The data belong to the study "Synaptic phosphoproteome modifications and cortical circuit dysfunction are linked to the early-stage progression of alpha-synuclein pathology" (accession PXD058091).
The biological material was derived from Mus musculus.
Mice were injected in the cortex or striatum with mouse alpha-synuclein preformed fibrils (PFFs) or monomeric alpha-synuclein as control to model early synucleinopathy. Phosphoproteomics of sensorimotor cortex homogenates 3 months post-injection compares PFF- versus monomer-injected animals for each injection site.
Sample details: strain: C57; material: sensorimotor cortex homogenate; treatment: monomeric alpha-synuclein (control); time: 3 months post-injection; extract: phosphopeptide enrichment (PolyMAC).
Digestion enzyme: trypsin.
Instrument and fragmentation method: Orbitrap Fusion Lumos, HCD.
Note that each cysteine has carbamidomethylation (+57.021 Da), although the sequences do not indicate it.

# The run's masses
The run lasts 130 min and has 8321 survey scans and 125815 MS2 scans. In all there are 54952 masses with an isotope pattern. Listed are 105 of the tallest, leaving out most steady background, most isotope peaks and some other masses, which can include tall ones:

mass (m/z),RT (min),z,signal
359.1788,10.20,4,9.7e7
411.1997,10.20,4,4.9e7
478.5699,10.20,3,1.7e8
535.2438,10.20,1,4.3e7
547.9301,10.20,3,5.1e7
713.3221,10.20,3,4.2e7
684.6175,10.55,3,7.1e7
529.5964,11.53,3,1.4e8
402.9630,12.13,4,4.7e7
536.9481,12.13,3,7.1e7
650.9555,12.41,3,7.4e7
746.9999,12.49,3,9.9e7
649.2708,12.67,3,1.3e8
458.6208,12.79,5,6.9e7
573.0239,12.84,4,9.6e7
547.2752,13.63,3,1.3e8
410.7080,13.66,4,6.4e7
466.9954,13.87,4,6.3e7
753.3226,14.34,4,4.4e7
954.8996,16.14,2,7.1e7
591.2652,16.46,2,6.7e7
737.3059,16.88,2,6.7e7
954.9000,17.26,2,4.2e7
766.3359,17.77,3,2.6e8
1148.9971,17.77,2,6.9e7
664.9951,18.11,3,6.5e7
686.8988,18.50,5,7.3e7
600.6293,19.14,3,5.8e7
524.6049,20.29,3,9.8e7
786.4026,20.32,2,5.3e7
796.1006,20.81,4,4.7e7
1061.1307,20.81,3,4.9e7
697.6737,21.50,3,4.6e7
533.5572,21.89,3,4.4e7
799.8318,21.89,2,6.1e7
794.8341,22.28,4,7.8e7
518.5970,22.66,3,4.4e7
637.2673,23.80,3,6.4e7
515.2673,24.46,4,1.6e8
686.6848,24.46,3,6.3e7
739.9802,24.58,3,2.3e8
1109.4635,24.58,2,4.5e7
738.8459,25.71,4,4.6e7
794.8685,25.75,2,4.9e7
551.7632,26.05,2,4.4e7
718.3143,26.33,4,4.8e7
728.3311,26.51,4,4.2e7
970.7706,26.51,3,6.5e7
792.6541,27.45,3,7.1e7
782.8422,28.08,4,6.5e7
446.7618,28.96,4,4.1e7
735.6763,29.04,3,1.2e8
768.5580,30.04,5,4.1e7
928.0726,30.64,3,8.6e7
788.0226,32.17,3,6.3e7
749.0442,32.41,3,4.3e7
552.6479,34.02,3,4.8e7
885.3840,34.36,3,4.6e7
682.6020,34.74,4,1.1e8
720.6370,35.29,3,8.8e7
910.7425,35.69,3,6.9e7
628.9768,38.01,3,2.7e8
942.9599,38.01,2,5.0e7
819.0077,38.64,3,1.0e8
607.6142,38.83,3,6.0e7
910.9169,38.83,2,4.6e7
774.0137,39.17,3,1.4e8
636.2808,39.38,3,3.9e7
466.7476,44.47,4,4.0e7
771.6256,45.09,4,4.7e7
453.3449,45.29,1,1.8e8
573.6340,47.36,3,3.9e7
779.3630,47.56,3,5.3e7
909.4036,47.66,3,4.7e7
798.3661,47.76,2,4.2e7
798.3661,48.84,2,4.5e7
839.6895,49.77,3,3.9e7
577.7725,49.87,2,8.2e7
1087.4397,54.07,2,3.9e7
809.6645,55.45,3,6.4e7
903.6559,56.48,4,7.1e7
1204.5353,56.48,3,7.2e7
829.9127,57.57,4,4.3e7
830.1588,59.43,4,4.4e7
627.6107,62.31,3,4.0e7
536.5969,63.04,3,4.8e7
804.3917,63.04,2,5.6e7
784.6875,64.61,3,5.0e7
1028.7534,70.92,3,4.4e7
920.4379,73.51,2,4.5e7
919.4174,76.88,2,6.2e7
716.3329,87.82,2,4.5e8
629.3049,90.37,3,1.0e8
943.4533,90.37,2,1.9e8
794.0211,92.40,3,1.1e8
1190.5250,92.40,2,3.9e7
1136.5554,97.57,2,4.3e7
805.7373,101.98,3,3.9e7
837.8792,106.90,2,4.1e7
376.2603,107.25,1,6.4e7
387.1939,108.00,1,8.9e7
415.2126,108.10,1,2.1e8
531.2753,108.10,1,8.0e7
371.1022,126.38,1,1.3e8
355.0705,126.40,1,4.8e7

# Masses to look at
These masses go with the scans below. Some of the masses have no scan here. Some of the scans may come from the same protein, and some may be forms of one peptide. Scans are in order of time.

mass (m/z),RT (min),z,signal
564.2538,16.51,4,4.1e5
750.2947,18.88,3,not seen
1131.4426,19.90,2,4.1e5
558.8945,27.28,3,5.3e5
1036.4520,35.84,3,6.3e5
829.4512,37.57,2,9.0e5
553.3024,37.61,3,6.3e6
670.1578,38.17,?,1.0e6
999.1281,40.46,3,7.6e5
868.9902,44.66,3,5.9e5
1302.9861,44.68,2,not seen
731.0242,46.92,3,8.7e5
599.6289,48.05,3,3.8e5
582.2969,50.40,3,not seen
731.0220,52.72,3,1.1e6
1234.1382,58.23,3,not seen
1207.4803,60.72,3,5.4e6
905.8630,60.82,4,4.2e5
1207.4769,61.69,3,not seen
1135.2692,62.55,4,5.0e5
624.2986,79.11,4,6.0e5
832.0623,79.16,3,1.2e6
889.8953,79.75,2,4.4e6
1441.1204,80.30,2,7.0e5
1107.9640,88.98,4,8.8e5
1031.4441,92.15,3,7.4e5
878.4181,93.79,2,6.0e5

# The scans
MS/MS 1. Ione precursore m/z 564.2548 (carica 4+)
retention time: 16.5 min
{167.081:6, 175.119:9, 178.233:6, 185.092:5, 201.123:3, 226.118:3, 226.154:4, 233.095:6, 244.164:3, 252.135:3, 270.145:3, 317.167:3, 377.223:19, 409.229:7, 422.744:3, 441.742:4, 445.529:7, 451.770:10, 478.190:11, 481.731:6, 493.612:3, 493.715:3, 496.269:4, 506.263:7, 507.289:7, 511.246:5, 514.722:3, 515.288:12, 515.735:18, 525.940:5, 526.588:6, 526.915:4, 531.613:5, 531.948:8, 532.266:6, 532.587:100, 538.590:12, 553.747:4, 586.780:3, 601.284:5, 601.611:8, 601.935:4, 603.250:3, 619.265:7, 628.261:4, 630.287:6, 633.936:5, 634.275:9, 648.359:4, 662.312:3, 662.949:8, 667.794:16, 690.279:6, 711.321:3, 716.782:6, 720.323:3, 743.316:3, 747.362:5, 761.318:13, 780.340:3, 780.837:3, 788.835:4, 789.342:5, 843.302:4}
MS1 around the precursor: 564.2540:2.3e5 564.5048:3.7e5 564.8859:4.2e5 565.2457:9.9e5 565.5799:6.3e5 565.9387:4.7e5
Leading candidate: GPLSPKDSDS[+79.9663]EVSQNHSPHR (confidence 45%); GPLSPKDS[+79.9663]DSEVSQNHSPHR (confidence 15%); GPLSPKDSDSEVS[+79.9663]QNHSPHR (confidence 10%); GPLS[+79.9663]PKDSDSEVSQNHSPHR (confidence 10%)
Localization is not certain.
From: Tyrosine-protein phosphatase non-receptor type 3 (Ptpn3, A2ALK8)
Fragment ions, taking the likeliest candidate:
y1: 175.12
y3: 409.23
y4: 496.27
y5++: 317.17
y6: 747.36
y8++: 481.73
y16+++: 633.94
y17+++: 662.95
b13++: 690.28
y10-H2O++: 586.78
y11-H3PO4++: 630.29
y14-H3PO4++: 788.84
y16+++ M+1: 634.28
y14-H3PO4++ M+1: 789.34

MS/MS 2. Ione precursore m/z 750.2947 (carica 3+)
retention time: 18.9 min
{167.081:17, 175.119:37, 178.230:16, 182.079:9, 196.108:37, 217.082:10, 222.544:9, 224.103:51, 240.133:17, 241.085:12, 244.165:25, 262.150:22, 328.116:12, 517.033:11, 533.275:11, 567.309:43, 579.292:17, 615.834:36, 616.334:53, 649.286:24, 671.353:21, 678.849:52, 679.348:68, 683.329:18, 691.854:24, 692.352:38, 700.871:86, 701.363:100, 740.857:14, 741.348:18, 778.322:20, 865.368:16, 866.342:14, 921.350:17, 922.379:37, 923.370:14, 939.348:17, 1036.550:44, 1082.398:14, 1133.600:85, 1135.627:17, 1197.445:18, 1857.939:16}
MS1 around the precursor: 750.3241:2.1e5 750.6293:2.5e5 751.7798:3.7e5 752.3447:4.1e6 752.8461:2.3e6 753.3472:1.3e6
Leading candidate: SATRS[+79.9663]PDSGLDCGSEEEESR (confidence 70%); S[+79.9663]ATRSPDSGLDCGSEEEESR (confidence 10%); SAT[+79.9663]RSPDSGLDCGSEEEESR (confidence 10%)
Localization is not certain.
From: RIMS-binding protein 2 (Rimbp2, A0A571BDA2)
Fragment ions, taking the likeliest candidate:
y1: 175.12
y2: 262.15
y5: 649.29
y6: 778.32
y7: 865.37
y8: 922.38
y9: 1082.40
y10: 1197.45
b9: 939.35
b9-H2O: 921.35

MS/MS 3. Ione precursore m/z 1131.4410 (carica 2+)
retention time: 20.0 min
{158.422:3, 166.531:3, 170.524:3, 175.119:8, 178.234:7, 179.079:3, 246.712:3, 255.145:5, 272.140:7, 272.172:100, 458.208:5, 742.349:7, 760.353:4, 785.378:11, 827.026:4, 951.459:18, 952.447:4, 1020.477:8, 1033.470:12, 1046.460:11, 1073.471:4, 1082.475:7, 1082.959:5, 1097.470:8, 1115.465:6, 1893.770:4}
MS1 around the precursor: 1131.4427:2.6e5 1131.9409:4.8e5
Leading candidate: MPTQSDEEKS[+79.9663]PS[+79.9663]PTAEDPR (confidence 80%); MPTQS[+79.9663]DEEKSPS[+79.9663]PTAEDPR (confidence 10%)
Localization is not certain.
From: Metastasis-associated protein MTA3 (Mta3, Q924K8)
Fragment ions, taking the likeliest candidate:
y1: 175.12
y2: 272.17
y7: 785.38
b4: 458.21
b9: 1046.46
y2-NH3: 255.15
y9-H3PO4: 951.46
b10-H3PO4: 1115.47

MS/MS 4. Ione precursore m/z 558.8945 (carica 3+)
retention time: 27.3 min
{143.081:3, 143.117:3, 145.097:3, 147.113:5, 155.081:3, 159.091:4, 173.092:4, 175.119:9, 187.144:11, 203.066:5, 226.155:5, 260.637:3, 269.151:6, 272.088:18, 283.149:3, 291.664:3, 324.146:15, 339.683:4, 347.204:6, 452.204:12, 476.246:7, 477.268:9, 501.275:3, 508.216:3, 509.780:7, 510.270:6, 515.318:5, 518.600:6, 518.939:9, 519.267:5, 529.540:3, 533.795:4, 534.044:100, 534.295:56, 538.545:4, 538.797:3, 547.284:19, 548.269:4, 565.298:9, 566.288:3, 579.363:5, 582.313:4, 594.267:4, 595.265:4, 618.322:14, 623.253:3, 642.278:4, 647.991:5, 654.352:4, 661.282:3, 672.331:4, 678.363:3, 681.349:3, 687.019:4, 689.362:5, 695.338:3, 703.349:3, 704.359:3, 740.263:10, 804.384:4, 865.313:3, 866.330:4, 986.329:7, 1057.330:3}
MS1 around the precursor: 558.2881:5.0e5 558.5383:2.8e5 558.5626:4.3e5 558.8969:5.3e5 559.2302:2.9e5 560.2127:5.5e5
Leading candidate: S[+79.9663]RSDVDMDAAAEATR (confidence 50%); SRS[+79.9663]DVDMDAAAEATR (confidence 40%)
Localization is not certain.
From: Rho guanine nucleotide exchange factor 11 (Arhgef11, Q68FM7)
Fragment ions, taking the likeliest candidate:
y1: 175.12
y3: 347.20
y4: 476.25
y5: 547.28
y6: 618.32
y7: 689.36
y8: 804.38
b6: 740.26
b8: 986.33
y7-NH3: 672.33
b6-H3PO4: 642.28

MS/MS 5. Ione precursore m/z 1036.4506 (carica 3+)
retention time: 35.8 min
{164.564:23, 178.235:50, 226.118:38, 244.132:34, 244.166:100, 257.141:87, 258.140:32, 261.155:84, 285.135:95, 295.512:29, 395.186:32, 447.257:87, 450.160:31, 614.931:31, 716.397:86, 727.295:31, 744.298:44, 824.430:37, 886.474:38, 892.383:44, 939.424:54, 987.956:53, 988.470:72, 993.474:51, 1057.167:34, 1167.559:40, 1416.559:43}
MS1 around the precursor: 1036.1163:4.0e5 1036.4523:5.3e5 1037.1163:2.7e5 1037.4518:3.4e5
Leading candidate: HFQDSEFSSSQGEDENVAKTS[+79.9663]PTASVNK with an M+1 precursor (confidence 50%); HFQDSEFSSSQGEDENVAKT[+79.9663]SPTASVNK with an M+1 precursor (confidence 5%)
Localization is not certain.
From: Soluble lamin-associated protein of 75 kDa (Fam169a, Q5XG69), if the peptide is right
Fragment ions, taking the likeliest candidate:
y2: 261.16
y4: 447.26
y7: 716.40
b2: 285.14
b6: 744.30
y2-NH3: 244.13
y9-H3PO4: 886.47
b3-H2O: 395.19
a2: 257.14

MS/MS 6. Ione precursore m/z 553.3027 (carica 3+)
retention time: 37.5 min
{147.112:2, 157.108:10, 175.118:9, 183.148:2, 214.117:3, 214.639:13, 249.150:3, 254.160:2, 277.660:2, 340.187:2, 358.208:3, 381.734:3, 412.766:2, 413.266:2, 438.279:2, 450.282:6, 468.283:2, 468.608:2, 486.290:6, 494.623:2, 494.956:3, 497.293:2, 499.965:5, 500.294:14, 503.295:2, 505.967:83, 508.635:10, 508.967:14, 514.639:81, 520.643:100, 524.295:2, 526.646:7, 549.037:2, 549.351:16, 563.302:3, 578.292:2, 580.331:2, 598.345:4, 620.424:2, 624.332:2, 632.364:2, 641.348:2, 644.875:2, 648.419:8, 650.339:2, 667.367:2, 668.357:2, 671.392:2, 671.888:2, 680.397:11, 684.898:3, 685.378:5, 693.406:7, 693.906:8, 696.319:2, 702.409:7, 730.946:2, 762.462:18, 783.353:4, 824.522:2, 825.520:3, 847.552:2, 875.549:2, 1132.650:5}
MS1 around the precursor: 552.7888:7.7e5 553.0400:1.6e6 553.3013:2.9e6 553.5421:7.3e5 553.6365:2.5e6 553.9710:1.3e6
Leading candidate: RPPVVVNLSTS[+79.9663]PRR (confidence 99%)
From: Apical junction component 1 homolog (Ajm1, A2AJA9)
Fragment ions:
y1: 175.12
y3++: 214.64
y5: 696.32
y6: 783.35
b2: 254.16
b4: 450.28
b5: 549.35
b6: 648.42
b7: 762.46
b7++: 381.73
b8: 875.55
b8++: 438.28
y1-H2O: 157.11
y4-H3PO4: 497.29
y4-H3PO4++: 249.15
y5-H3PO4: 598.35
y6-H3PO4: 685.38
y13-H3PO4++: 702.41
b11-H3PO4: 1132.65
b13-H3PO4++: 693.41
a6: 620.42
a8: 847.55
p-H3PO4+++: 520.64
int. VN: 214.12
b13-H3PO4++ M+1: 693.91

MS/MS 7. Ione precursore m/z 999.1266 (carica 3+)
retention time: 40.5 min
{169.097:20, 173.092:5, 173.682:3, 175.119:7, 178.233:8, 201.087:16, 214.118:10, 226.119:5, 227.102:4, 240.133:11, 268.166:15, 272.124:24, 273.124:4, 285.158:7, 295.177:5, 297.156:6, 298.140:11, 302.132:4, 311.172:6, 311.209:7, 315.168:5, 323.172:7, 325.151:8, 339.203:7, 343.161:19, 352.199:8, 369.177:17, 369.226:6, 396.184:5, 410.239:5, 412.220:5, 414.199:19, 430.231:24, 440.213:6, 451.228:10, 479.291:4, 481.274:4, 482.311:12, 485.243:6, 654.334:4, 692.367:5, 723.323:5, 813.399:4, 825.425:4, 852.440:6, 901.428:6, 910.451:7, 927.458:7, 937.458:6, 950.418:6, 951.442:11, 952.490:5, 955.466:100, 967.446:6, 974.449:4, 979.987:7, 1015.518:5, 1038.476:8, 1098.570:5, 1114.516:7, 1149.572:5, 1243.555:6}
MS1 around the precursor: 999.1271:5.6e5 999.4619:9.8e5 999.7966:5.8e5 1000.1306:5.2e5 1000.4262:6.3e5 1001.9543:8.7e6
Leading candidate: AEAAAAPAVAPGPAQPGHVSPT[+79.9663]PATTS[+79.9663]PGEK (confidence 20%); AEAAAAPAVAPGPAQPGHVS[+79.9663]PTPATTS[+79.9663]PGEK (confidence 15%); AEAAAAPAVAPGPAQPGHVS[+79.9663]PT[+79.9663]PATTSPGEK (confidence 5%)
Localization is not certain.
From: Numb-like protein (Numbl, O08919), if the peptide is right
Fragment ions, taking the likeliest candidate:
y4: 430.23
b2: 201.09
b3: 272.12
b4: 343.16
b5: 414.20
y3-H2O: 315.17
y4-H2O: 412.22
b4-H2O: 325.15
b5-H2O: 396.18
a2: 173.09
int. AAA: 214.12
int. APG: 226.12
int. AAP: 240.13
int. PAV: 268.17
int. AAAA: 285.16
int. PAQ: 297.16
int. AAAP: 311.17
int. APGP: 323.17
int. APAV: 339.20
int. PGPAQ: 451.23

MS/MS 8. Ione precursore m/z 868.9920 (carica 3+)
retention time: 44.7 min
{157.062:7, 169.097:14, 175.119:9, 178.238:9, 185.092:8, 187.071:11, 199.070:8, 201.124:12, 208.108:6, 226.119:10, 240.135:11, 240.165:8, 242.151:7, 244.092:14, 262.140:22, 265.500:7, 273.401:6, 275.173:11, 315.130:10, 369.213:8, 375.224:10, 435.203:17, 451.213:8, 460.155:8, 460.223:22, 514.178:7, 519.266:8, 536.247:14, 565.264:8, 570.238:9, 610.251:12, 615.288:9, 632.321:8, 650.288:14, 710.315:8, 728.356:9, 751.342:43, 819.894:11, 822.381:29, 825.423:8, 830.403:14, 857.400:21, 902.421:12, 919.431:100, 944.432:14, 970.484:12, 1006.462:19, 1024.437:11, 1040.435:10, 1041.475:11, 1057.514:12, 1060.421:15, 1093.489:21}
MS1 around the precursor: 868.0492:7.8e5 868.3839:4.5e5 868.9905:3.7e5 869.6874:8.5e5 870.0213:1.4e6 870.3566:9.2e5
Leading candidate: ETCS[+79.9663]PVS[+79.9663]EGEEFSSPATNTCGAK (confidence 70%); ET[+79.9663]CSPVS[+79.9663]EGEEFSSPATNTCGAK (confidence 10%); ET[+79.9663]CS[+79.9663]PVSEGEEFSSPATNTCGAK (confidence 5%)
Localization is not certain.
From: Solute carrier family 7 member 14 (Slc7a14, Q8BXR1)
Fragment ions, taking the likeliest candidate:
y3: 275.17
y4: 435.20
y5: 536.25
y6: 650.29
y7: 751.34
y8: 822.38
y9: 919.43
y9++: 460.22
y10: 1006.46
y11: 1093.49
y19++: 1024.44
y2-NH3: 201.12
y9-NH3: 902.42
y9-H2O++: 451.21
b4-H3PO4: 460.16
int. PA: 169.10
int. SP: 185.09
int. EG: 187.07

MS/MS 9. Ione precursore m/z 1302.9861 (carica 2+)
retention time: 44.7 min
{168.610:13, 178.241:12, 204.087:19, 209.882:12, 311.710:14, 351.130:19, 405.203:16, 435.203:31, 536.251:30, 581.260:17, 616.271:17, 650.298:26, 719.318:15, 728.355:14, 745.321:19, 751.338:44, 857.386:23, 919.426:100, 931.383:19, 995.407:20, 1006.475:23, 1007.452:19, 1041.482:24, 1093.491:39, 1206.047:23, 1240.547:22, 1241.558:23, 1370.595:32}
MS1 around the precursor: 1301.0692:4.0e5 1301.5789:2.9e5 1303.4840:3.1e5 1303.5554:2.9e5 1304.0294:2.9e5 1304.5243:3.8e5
Leading candidate: ETCS[+79.9663]PVS[+79.9663]EGEEFSSPATNTCGAK (confidence 60%); ET[+79.9663]CS[+79.9663]PVSEGEEFSSPATNTCGAK (confidence 20%); ET[+79.9663]CSPVS[+79.9663]EGEEFSSPATNTCGAK (confidence 10%)
Localization is not certain.
From: Solute carrier family 7 member 14 (Slc7a14, Q8BXR1)
Fragment ions, taking the likeliest candidate:
y4: 435.20
y5: 536.25
y6: 650.30
y7: 751.34
y9: 919.43
y10: 1006.48
y11: 1093.49
y12: 1240.55
y12 M+1: 1241.56

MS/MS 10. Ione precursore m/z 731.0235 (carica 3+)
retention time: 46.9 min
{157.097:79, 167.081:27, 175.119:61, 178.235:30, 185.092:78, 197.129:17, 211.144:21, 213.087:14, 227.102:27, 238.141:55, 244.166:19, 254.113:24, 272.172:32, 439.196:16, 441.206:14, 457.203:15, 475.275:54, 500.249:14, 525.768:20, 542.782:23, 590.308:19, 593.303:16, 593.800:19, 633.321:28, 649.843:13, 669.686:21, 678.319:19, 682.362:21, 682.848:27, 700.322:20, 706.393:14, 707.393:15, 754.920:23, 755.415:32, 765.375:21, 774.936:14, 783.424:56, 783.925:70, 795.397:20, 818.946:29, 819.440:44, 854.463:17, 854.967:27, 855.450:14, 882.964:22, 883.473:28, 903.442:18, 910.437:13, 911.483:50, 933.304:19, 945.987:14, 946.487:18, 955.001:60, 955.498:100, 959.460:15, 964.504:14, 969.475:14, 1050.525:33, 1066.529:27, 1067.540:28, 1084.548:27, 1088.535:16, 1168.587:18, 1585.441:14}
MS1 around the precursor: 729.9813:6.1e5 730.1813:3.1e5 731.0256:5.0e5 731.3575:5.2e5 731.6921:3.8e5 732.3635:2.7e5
Leading candidate: SPSGGAAGPLLTPS[+79.9663]QSLDGSRR (confidence 45%); SPSGGAAGPLLTPSQS[+79.9663]LDGSRR (confidence 45%); SPSGGAAGPLLT[+79.9663]PSQSLDGSRR (confidence 5%)
Localization is not certain.
From: BTB/POZ domain-containing protein KCTD12 (Kctd12, Q6WVG3)
Fragment ions, taking the likeliest candidate:
y1: 175.12
y4: 475.28
y4++: 238.14
y5: 590.31
y17++: 903.44
b2: 185.09
b6: 457.20
b10: 795.40
y10-H3PO4: 1084.55
y10-H3PO4++: 542.78
y11-H3PO4++: 593.30
y12-H3PO4++: 649.84
y13-H3PO4++: 706.39
y14-H3PO4++: 754.92
y15-H3PO4++: 783.42
y16-H3PO4++: 818.95
y17-H3PO4++: 854.46
y18-H3PO4++: 882.96
y19-H3PO4++: 911.48
y20-H3PO4++: 955.00
b2-H2O: 167.08
b3-H2O: 254.11
b6-H2O: 439.20
a2: 157.10
int. PL: 211.14
int. PSGGAA: 441.21
y11-H3PO4++ M+1: 593.80
y14-H3PO4++ M+1: 755.42
y15-H3PO4++ M+1: 783.93
y16-H3PO4++ M+1: 819.44
y17-H3PO4++ M+1: 854.97
y18-H3PO4++ M+1: 883.47
y20-H3PO4++ M+1: 955.50

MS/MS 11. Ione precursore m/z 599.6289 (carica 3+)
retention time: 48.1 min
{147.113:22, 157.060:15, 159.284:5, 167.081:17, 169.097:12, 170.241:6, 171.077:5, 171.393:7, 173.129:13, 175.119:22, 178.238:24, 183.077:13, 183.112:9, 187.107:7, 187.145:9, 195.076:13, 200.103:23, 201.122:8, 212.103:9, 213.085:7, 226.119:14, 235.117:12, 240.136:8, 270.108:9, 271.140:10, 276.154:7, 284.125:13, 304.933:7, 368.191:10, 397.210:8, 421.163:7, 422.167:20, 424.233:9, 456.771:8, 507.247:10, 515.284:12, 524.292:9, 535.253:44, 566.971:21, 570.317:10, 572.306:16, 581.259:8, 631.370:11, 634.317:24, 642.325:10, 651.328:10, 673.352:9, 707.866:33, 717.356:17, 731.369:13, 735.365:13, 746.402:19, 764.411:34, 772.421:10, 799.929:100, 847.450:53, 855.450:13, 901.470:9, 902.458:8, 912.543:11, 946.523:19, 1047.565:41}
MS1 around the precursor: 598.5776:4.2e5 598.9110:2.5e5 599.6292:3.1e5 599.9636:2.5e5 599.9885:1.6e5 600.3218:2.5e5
Leading candidate: SS[+79.9663]PADLVTVTDQKVEK (confidence 75%); S[+79.9663]SPADLVTVTDQKVEK (confidence 25%)
Localization is not certain.
From: Inositol monophosphatase 1 (Impa1, O55023)
Fragment ions, taking the likeliest candidate:
y1: 147.11
y2: 276.15
y5: 631.37
y6: 746.40
y7: 847.45
y7++: 424.23
y8: 946.52
y9: 1047.57
y9++: 524.29
y9-H2O++: 515.28
b2-H3PO4: 157.06
p-H3PO4+++: 566.97
int. PAD: 284.13
int. PADL: 397.21

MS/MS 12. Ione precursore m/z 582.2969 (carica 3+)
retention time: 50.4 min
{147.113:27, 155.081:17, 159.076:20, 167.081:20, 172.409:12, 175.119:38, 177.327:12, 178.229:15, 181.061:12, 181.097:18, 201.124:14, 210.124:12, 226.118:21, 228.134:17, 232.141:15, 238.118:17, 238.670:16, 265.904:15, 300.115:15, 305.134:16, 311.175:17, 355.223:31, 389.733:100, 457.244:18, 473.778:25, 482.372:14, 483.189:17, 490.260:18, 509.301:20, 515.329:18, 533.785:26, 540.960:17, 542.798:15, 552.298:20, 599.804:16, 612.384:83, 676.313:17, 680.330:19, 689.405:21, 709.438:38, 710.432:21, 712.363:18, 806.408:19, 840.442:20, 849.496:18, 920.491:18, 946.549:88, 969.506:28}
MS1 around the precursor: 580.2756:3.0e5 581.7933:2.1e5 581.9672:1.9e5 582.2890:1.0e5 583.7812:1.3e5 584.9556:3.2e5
Leading candidate: ASQGLATAPAS[+79.9663]PPVLQR with an M+1 precursor (confidence 75%)
From: Apical junction component 1 homolog (Ajm1, A2AJA9), if the peptide is right
Fragment ions:
y1: 175.12
y4: 515.33
y5: 612.38
y6: 709.44
y6++: 355.22
b2: 159.08
b5: 457.24
y7-H3PO4++: 389.73
y8-H3PO4: 849.50
y9-H3PO4: 946.55
y9-H3PO4++: 473.78
y10-H3PO4++: 509.30
y11-H2O++: 599.80

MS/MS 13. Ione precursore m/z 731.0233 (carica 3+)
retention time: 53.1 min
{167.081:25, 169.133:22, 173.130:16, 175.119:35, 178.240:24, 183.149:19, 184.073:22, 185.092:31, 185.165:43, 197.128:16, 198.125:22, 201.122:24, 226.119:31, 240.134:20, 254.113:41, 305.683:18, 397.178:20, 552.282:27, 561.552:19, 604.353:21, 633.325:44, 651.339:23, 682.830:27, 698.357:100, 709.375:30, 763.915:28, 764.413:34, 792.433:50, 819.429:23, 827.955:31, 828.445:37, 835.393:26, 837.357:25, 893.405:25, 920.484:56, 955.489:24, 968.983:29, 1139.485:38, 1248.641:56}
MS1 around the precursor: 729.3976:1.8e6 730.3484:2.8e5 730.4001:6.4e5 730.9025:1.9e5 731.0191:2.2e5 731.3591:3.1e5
Leading candidate: S[+79.9663]PSGGAAGPLLTPSQSLDGSRR (confidence 60%); SPS[+79.9663]GGAAGPLLTPSQSLDGSRR (confidence 25%)
Localization is not certain.
From: BTB/POZ domain-containing protein KCTD12 (Kctd12, Q6WVG3)
Fragment ions, taking the likeliest candidate:
y1: 175.12
y14++: 763.92
y15++: 792.43
y16++: 827.96
y19++: 920.48
y16-NH3++: 819.43
y20-NH3++: 955.49
b2-H3PO4: 167.08
b3-H3PO4: 254.11
p-H3PO4+++: 698.36
int. AGP: 226.12
y14++ M+1: 764.41

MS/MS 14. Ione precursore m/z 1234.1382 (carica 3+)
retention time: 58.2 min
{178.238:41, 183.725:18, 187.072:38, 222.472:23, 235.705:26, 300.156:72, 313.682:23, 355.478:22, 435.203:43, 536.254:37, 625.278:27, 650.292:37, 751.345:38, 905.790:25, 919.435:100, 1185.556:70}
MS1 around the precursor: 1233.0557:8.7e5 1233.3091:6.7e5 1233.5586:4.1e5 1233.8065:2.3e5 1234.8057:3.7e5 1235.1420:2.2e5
Leading candidate: EGILADCEKETCS[+79.9663]PVSEGEEFS[+79.9663]S[+79.9663]PATNTCGAK (confidence 20%); EGILADCEKETCS[+79.9663]PVS[+79.9663]EGEEFSS[+79.9663]PATNTCGAK (confidence 15%); EGILADCEKET[+79.9663]CS[+79.9663]PVSEGEEFSS[+79.9663]PATNTCGAK (confidence 5%)
Localization is not certain.
From: Solute carrier family 7 member 14 (Slc7a14, Q8BXR1), if the peptide is right
Fragment ions, taking the likeliest candidate:
y4: 435.20
y5: 536.25
y6: 650.29
y7: 751.35
y9: 919.44
b2: 187.07
b3: 300.16

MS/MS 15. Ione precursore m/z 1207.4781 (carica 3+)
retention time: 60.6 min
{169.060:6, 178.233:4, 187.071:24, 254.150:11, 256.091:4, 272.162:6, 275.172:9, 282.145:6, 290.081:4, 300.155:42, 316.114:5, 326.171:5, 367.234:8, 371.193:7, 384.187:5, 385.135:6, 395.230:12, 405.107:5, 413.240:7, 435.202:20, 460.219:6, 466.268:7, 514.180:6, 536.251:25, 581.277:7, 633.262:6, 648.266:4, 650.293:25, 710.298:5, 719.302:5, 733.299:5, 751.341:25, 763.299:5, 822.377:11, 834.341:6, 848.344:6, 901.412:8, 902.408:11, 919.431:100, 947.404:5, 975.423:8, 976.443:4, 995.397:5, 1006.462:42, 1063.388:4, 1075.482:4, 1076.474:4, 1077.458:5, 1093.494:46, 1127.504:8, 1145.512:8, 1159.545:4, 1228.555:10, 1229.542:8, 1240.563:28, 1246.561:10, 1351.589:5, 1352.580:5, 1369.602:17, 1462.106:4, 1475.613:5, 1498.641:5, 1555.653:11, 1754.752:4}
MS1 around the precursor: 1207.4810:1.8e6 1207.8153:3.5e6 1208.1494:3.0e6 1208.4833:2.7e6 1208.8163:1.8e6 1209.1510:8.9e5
Leading candidate: EGILADCEKETCS[+79.9663]PVS[+79.9663]EGEEFSSPATNTCGAK (confidence 98%)
From: Solute carrier family 7 member 14 (Slc7a14, Q8BXR1)
Fragment ions:
y3: 275.17
y4: 435.20
y5: 536.25
y6: 650.29
y7: 751.34
y8: 822.38
y9: 919.43
y9++: 460.22
y10: 1006.46
y11: 1093.49
y12: 1240.56
y13: 1369.60
y14: 1498.64
b2: 187.07
b3: 300.16
b4: 413.24
b10: 1145.51
b11: 1246.56
y6-NH3: 633.26
y9-H2O: 901.41
y9-NH3: 902.41
y11-H2O: 1075.48
y11-NH3: 1076.47
y13-H2O: 1351.59
y13-NH3: 1352.58
y16-NH3++: 834.34
y19-H3PO4++: 975.42
b2-H2O: 169.06
b3-H2O: 282.15
b4-H2O: 395.23
b5-H2O: 466.27
b10-H2O: 1127.50
b11-H2O: 1228.56
b11-NH3: 1229.54
b13-H3PO4: 1475.61
a3: 272.16
int. CE: 290.08
int. EGE: 316.11
int. PATN: 384.19
int. DCE: 405.11

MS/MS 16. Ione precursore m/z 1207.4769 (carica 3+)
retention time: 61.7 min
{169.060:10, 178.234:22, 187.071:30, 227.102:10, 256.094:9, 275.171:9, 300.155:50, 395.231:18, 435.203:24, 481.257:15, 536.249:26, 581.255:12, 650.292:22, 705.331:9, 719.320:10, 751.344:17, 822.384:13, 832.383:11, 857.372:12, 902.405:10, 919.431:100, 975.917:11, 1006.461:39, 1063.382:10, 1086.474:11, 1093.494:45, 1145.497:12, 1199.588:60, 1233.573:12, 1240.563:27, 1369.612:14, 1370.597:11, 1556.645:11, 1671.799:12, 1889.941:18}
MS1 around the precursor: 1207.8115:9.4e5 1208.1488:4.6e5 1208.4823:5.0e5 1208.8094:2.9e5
Same precursor as scan 15. Shared peaks include scan 15's y6, y7, y8, y9, y10, y11, y12 and y13.
Leading candidate: EGILADCEKETCS[+79.9663]PVS[+79.9663]EGEEFSSPATNTCGAK (confidence 55%); EGILADCEKET[+79.9663]CS[+79.9663]PVSEGEEFSSPATNTCGAK (confidence 25%); EGILADCEKET[+79.9663]CSPVS[+79.9663]EGEEFSSPATNTCGAK (confidence 5%)
Localization is not certain.
From: Solute carrier family 7 member 14 (Slc7a14, Q8BXR1)
Fragment ions, taking the likeliest candidate:
y3: 275.17
y4: 435.20
y5: 536.25
y6: 650.29
y7: 751.34
y8: 822.38
y9: 919.43
y10: 1006.46
y11: 1093.49
y12: 1240.56
y13: 1369.61
b2: 187.07
b3: 300.16
y9-NH3: 902.41
b2-H2O: 169.06
b4-H2O: 395.23

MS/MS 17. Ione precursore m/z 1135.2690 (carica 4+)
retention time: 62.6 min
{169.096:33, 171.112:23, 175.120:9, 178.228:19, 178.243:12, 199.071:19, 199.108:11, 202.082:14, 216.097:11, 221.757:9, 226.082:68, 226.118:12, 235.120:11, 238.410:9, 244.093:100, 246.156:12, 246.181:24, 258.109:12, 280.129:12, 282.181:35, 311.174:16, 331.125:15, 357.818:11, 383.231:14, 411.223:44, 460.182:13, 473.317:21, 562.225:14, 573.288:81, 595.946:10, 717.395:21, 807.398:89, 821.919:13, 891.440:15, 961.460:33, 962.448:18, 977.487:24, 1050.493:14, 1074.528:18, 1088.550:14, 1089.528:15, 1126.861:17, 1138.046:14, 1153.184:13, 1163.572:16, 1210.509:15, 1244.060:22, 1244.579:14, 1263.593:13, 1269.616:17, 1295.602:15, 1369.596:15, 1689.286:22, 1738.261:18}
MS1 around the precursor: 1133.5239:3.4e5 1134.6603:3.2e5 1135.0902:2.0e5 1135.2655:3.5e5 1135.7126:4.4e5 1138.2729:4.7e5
Leading candidate: unidentified

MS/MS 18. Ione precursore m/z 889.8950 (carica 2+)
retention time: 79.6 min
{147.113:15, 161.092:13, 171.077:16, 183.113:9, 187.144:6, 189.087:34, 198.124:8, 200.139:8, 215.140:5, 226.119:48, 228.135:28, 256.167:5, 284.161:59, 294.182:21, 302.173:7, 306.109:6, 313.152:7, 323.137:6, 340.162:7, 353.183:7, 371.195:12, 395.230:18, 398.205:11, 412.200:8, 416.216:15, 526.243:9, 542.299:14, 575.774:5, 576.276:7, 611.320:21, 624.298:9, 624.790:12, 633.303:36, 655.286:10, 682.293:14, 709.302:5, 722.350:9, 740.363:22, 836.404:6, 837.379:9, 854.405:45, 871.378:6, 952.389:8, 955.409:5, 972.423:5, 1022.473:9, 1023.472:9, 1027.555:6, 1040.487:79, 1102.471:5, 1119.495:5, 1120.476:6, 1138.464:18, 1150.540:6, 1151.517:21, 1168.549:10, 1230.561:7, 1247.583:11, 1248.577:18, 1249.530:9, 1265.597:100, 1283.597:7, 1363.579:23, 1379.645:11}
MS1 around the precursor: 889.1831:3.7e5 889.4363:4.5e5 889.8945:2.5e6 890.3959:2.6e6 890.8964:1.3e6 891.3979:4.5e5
Leading candidate: STLNPQWNES[+79.9663]FTFK (confidence 99%)
From: Protein kinase C (Prkca, Q4VA93)
Fragment ions:
y1: 147.11
y2: 294.18
y3: 395.23
y4: 542.30
y5: 709.30
y7: 952.39
y8: 1138.46
y10: 1363.58
y10++: 682.29
b2: 189.09
b3: 302.17
b4: 416.22
y5-H3PO4: 611.32
y6-H3PO4: 740.36
y7-H3PO4: 854.41
y8-H3PO4: 1040.49
y9-H3PO4: 1168.55
y10-H3PO4: 1265.60
y10-H3PO4++: 633.30
y11-H3PO4: 1379.65
y13-H2O++: 837.38
b2-H2O: 171.08
b3-H2O: 284.16
b4-H2O: 398.21
b6-NH3: 624.30
a2: 161.09
int. TL-CO: 187.14
int. PQ-CO: 198.12
int. LN-CO: 200.14
int. TL: 215.14
int. PQ: 226.12
int. LN: 228.14
int. NPQ: 340.16
int. PQW: 412.20
int. NPQW: 526.24
int. PQWNE: 655.29

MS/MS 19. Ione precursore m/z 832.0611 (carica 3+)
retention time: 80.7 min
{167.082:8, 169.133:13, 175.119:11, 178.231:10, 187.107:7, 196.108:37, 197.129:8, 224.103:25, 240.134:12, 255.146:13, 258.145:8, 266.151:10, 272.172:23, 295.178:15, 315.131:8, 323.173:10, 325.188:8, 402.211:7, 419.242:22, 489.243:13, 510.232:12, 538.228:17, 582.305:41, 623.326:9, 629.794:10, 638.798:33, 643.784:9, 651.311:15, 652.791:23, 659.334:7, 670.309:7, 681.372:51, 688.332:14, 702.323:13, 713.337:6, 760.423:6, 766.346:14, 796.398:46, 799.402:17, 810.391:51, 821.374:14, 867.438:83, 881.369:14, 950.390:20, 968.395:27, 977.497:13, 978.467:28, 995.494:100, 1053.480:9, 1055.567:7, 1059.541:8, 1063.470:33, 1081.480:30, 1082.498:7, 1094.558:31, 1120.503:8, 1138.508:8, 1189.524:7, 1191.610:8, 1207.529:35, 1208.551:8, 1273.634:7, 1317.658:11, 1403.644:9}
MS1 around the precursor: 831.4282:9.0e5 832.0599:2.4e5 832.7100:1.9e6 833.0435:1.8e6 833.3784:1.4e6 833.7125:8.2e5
Leading candidate: LDDGHLNNSLGS[+79.9663]PVQADVYFPR (confidence 85%)
From: Galectin-related protein (Lgalsl, Q8VED9)
Fragment ions:
y1: 175.12
y2: 272.17
y3: 419.24
y4: 582.31
y5: 681.37
y6: 796.40
y7: 867.44
y8: 995.49
y9: 1094.56
y10: 1191.61
b5: 538.23
b6: 651.31
y2-NH3: 255.15
y3-NH3: 402.21
y8-NH3: 978.47
y8-H2O++: 489.24
y12-H3PO4: 1317.66
y12-H3PO4++: 659.33
a5: 510.23
int. PV-CO: 169.13
int. PV: 197.13
int. SLG-H2O: 240.13
int. SLG: 258.15
int. QAD: 315.13
int. PVQ: 325.19

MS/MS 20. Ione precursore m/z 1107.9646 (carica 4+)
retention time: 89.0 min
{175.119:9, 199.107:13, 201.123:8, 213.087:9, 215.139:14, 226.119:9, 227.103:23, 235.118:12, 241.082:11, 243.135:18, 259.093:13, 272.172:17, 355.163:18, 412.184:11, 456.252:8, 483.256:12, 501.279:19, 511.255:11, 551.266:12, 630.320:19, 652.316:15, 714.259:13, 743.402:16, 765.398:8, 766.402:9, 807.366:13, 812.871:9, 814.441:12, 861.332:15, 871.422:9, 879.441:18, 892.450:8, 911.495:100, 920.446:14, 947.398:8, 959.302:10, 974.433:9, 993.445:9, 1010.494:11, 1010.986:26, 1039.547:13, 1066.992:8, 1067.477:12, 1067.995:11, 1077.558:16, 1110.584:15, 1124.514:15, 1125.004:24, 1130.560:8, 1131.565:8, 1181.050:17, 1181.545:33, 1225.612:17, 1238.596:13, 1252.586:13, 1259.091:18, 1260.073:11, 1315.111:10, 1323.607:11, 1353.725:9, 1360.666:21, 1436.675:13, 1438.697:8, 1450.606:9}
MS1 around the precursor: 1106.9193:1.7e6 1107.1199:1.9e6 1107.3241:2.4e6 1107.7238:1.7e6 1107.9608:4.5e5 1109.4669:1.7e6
Leading candidate: TSES[+79.9663]S[+79.9663]EEFLEEEPEQGVIDFEDESGDKDAQPALETQPR with an M+1 precursor (confidence 20%); TS[+79.9663]ESS[+79.9663]EEFLEEEPEQGVIDFEDESGDKDAQPALETQPR with an M+1 precursor (confidence 15%); TS[+79.9663]ES[+79.9663]SEEFLEEEPEQGVIDFEDESGDKDAQPALETQPR with an M+1 precursor (confidence 15%); T[+79.9663]S[+79.9663]ESSEEFLEEEPEQGVIDFEDESGDKDAQPALETQPR with an M+1 precursor (confidence 10%)
Localization is not certain.
From: Soluble lamin-associated protein of 75 kDa (Fam169a, Q5XG69), if the peptide is right
Fragment ions, taking the likeliest candidate:
y1: 175.12
y2: 272.17
y4: 501.28
y5: 630.32
y6: 743.40
y7: 814.44
y8: 911.50
y8++: 456.25
y9: 1039.55
y10: 1110.58
y11: 1225.61
y12: 1353.73
y16++: 871.42
y18++: 993.45
y19++: 1066.99
y20++: 1124.51
y21++: 1181.05
y23++: 1259.09
b8-H3PO4: 959.30
int. PEQ: 355.16
int. PEQG: 412.18
int. PEQGV: 511.26
y21++ M+1: 1181.55

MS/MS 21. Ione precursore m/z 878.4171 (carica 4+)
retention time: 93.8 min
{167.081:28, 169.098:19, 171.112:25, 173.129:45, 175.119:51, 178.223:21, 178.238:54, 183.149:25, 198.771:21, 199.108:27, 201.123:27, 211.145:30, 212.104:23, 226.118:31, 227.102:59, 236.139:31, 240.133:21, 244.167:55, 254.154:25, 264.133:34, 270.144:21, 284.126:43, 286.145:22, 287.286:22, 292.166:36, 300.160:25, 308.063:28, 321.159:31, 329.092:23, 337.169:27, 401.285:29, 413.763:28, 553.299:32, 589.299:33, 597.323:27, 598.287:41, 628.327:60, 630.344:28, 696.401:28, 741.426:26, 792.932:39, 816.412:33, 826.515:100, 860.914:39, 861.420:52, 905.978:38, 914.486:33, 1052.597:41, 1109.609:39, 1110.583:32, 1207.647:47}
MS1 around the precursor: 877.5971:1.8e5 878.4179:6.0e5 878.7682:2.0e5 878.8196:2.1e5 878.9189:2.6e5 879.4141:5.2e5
Leading candidate: GLEPGVFT[+79.9663]LAEEDDEPEGPPGSPGPEPQTVLLR with an M+1 precursor (confidence 55%); GLEPGVFTLAEEDDEPEGPPGS[+79.9663]PGPEPQTVLLR with an M+1 precursor (confidence 30%)
Localization is not certain.
From: Anoctamin-8 (Ano8, Q6PB70)
Fragment ions, taking the likeliest candidate:
y1: 175.12
y3: 401.29
y7: 826.52
y7++: 413.76
y9: 1052.60
y18++: 914.49
b2: 171.11
b3: 300.16
b6: 553.30
y16-NH3++: 792.93
y18-NH3++: 905.98
int. EPG: 284.13

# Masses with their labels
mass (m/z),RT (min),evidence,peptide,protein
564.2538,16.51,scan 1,GPLSPKDSDS[+79.9663]EVSQNHSPHR (site uncertain),Ptpn3
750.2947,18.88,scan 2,SATRS[+79.9663]PDSGLDCGSEEEESR (site uncertain),Rimbp2
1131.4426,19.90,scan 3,MPTQSDEEKS[+79.9663]PS[+79.9663]PTAEDPR (site uncertain),Mta3
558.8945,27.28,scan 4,S[+79.9663]RSDVDMDAAAEATR (site uncertain),Arhgef11
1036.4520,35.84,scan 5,HFQDSEFSSSQGEDENVAKTS[+79.9663]PTASVNK with an M+1 precursor (uncertain),"Fam169a, if the peptide is right"
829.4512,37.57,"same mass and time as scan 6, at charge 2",RPPVVVNLSTS[+79.9663]PRR,Ajm1
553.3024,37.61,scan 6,RPPVVVNLSTS[+79.9663]PRR,Ajm1
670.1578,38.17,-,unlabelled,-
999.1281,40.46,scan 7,AEAAAAPAVAPGPAQPGHVSPT[+79.9663]PATTS[+79.9663]PGEK (only a guess),"Numbl, if the peptide is right"
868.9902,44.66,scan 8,ETCS[+79.9663]PVS[+79.9663]EGEEFSSPATNTCGAK (site uncertain),Slc7a14
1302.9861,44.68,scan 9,ETCS[+79.9663]PVS[+79.9663]EGEEFSSPATNTCGAK (site uncertain),Slc7a14
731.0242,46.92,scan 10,SPSGGAAGPLLTPS[+79.9663]QSLDGSRR (site uncertain),Kctd12
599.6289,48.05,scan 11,SS[+79.9663]PADLVTVTDQKVEK (site uncertain),Impa1
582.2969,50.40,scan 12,ASQGLATAPAS[+79.9663]PPVLQR with an M+1 precursor (uncertain),"Ajm1, if the peptide is right"
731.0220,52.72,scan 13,S[+79.9663]PSGGAAGPLLTPSQSLDGSRR (site uncertain),Kctd12
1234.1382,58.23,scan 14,EGILADCEKETCS[+79.9663]PVSEGEEFS[+79.9663]S[+79.9663]PATNTCGAK (only a guess),"Slc7a14, if the peptide is right"
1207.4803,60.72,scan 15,EGILADCEKETCS[+79.9663]PVS[+79.9663]EGEEFSSPATNTCGAK,Slc7a14
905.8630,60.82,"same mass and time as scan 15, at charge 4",EGILADCEKETCS[+79.9663]PVS[+79.9663]EGEEFSSPATNTCGAK,Slc7a14
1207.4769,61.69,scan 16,EGILADCEKETCS[+79.9663]PVS[+79.9663]EGEEFSSPATNTCGAK (site uncertain),Slc7a14
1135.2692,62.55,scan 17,unlabelled,-
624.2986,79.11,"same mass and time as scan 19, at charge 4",LDDGHLNNSLGS[+79.9663]PVQADVYFPR,Lgalsl
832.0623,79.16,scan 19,LDDGHLNNSLGS[+79.9663]PVQADVYFPR,Lgalsl
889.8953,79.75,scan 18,STLNPQWNES[+79.9663]FTFK,Prkca
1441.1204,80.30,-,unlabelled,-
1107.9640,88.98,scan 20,TSES[+79.9663]S[+79.9663]EEFLEEEPEQGVIDFEDESGDKDAQPALETQPR with an M+1 precursor (only a guess),"Fam169a, if the peptide is right"
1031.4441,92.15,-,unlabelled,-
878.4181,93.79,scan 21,GLEPGVFT[+79.9663]LAEEDDEPEGPPGSPGPEPQTVLLR with an M+1 precursor (site uncertain),Ano8

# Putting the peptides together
- Scans 8, 9, 15 and 16: 2 peptides of Solute carrier family 7 member 14 (Slc7a14, Q8BXR1). These scans cover residues 453-484 of its 771 residues. Scan 14 may belong here too.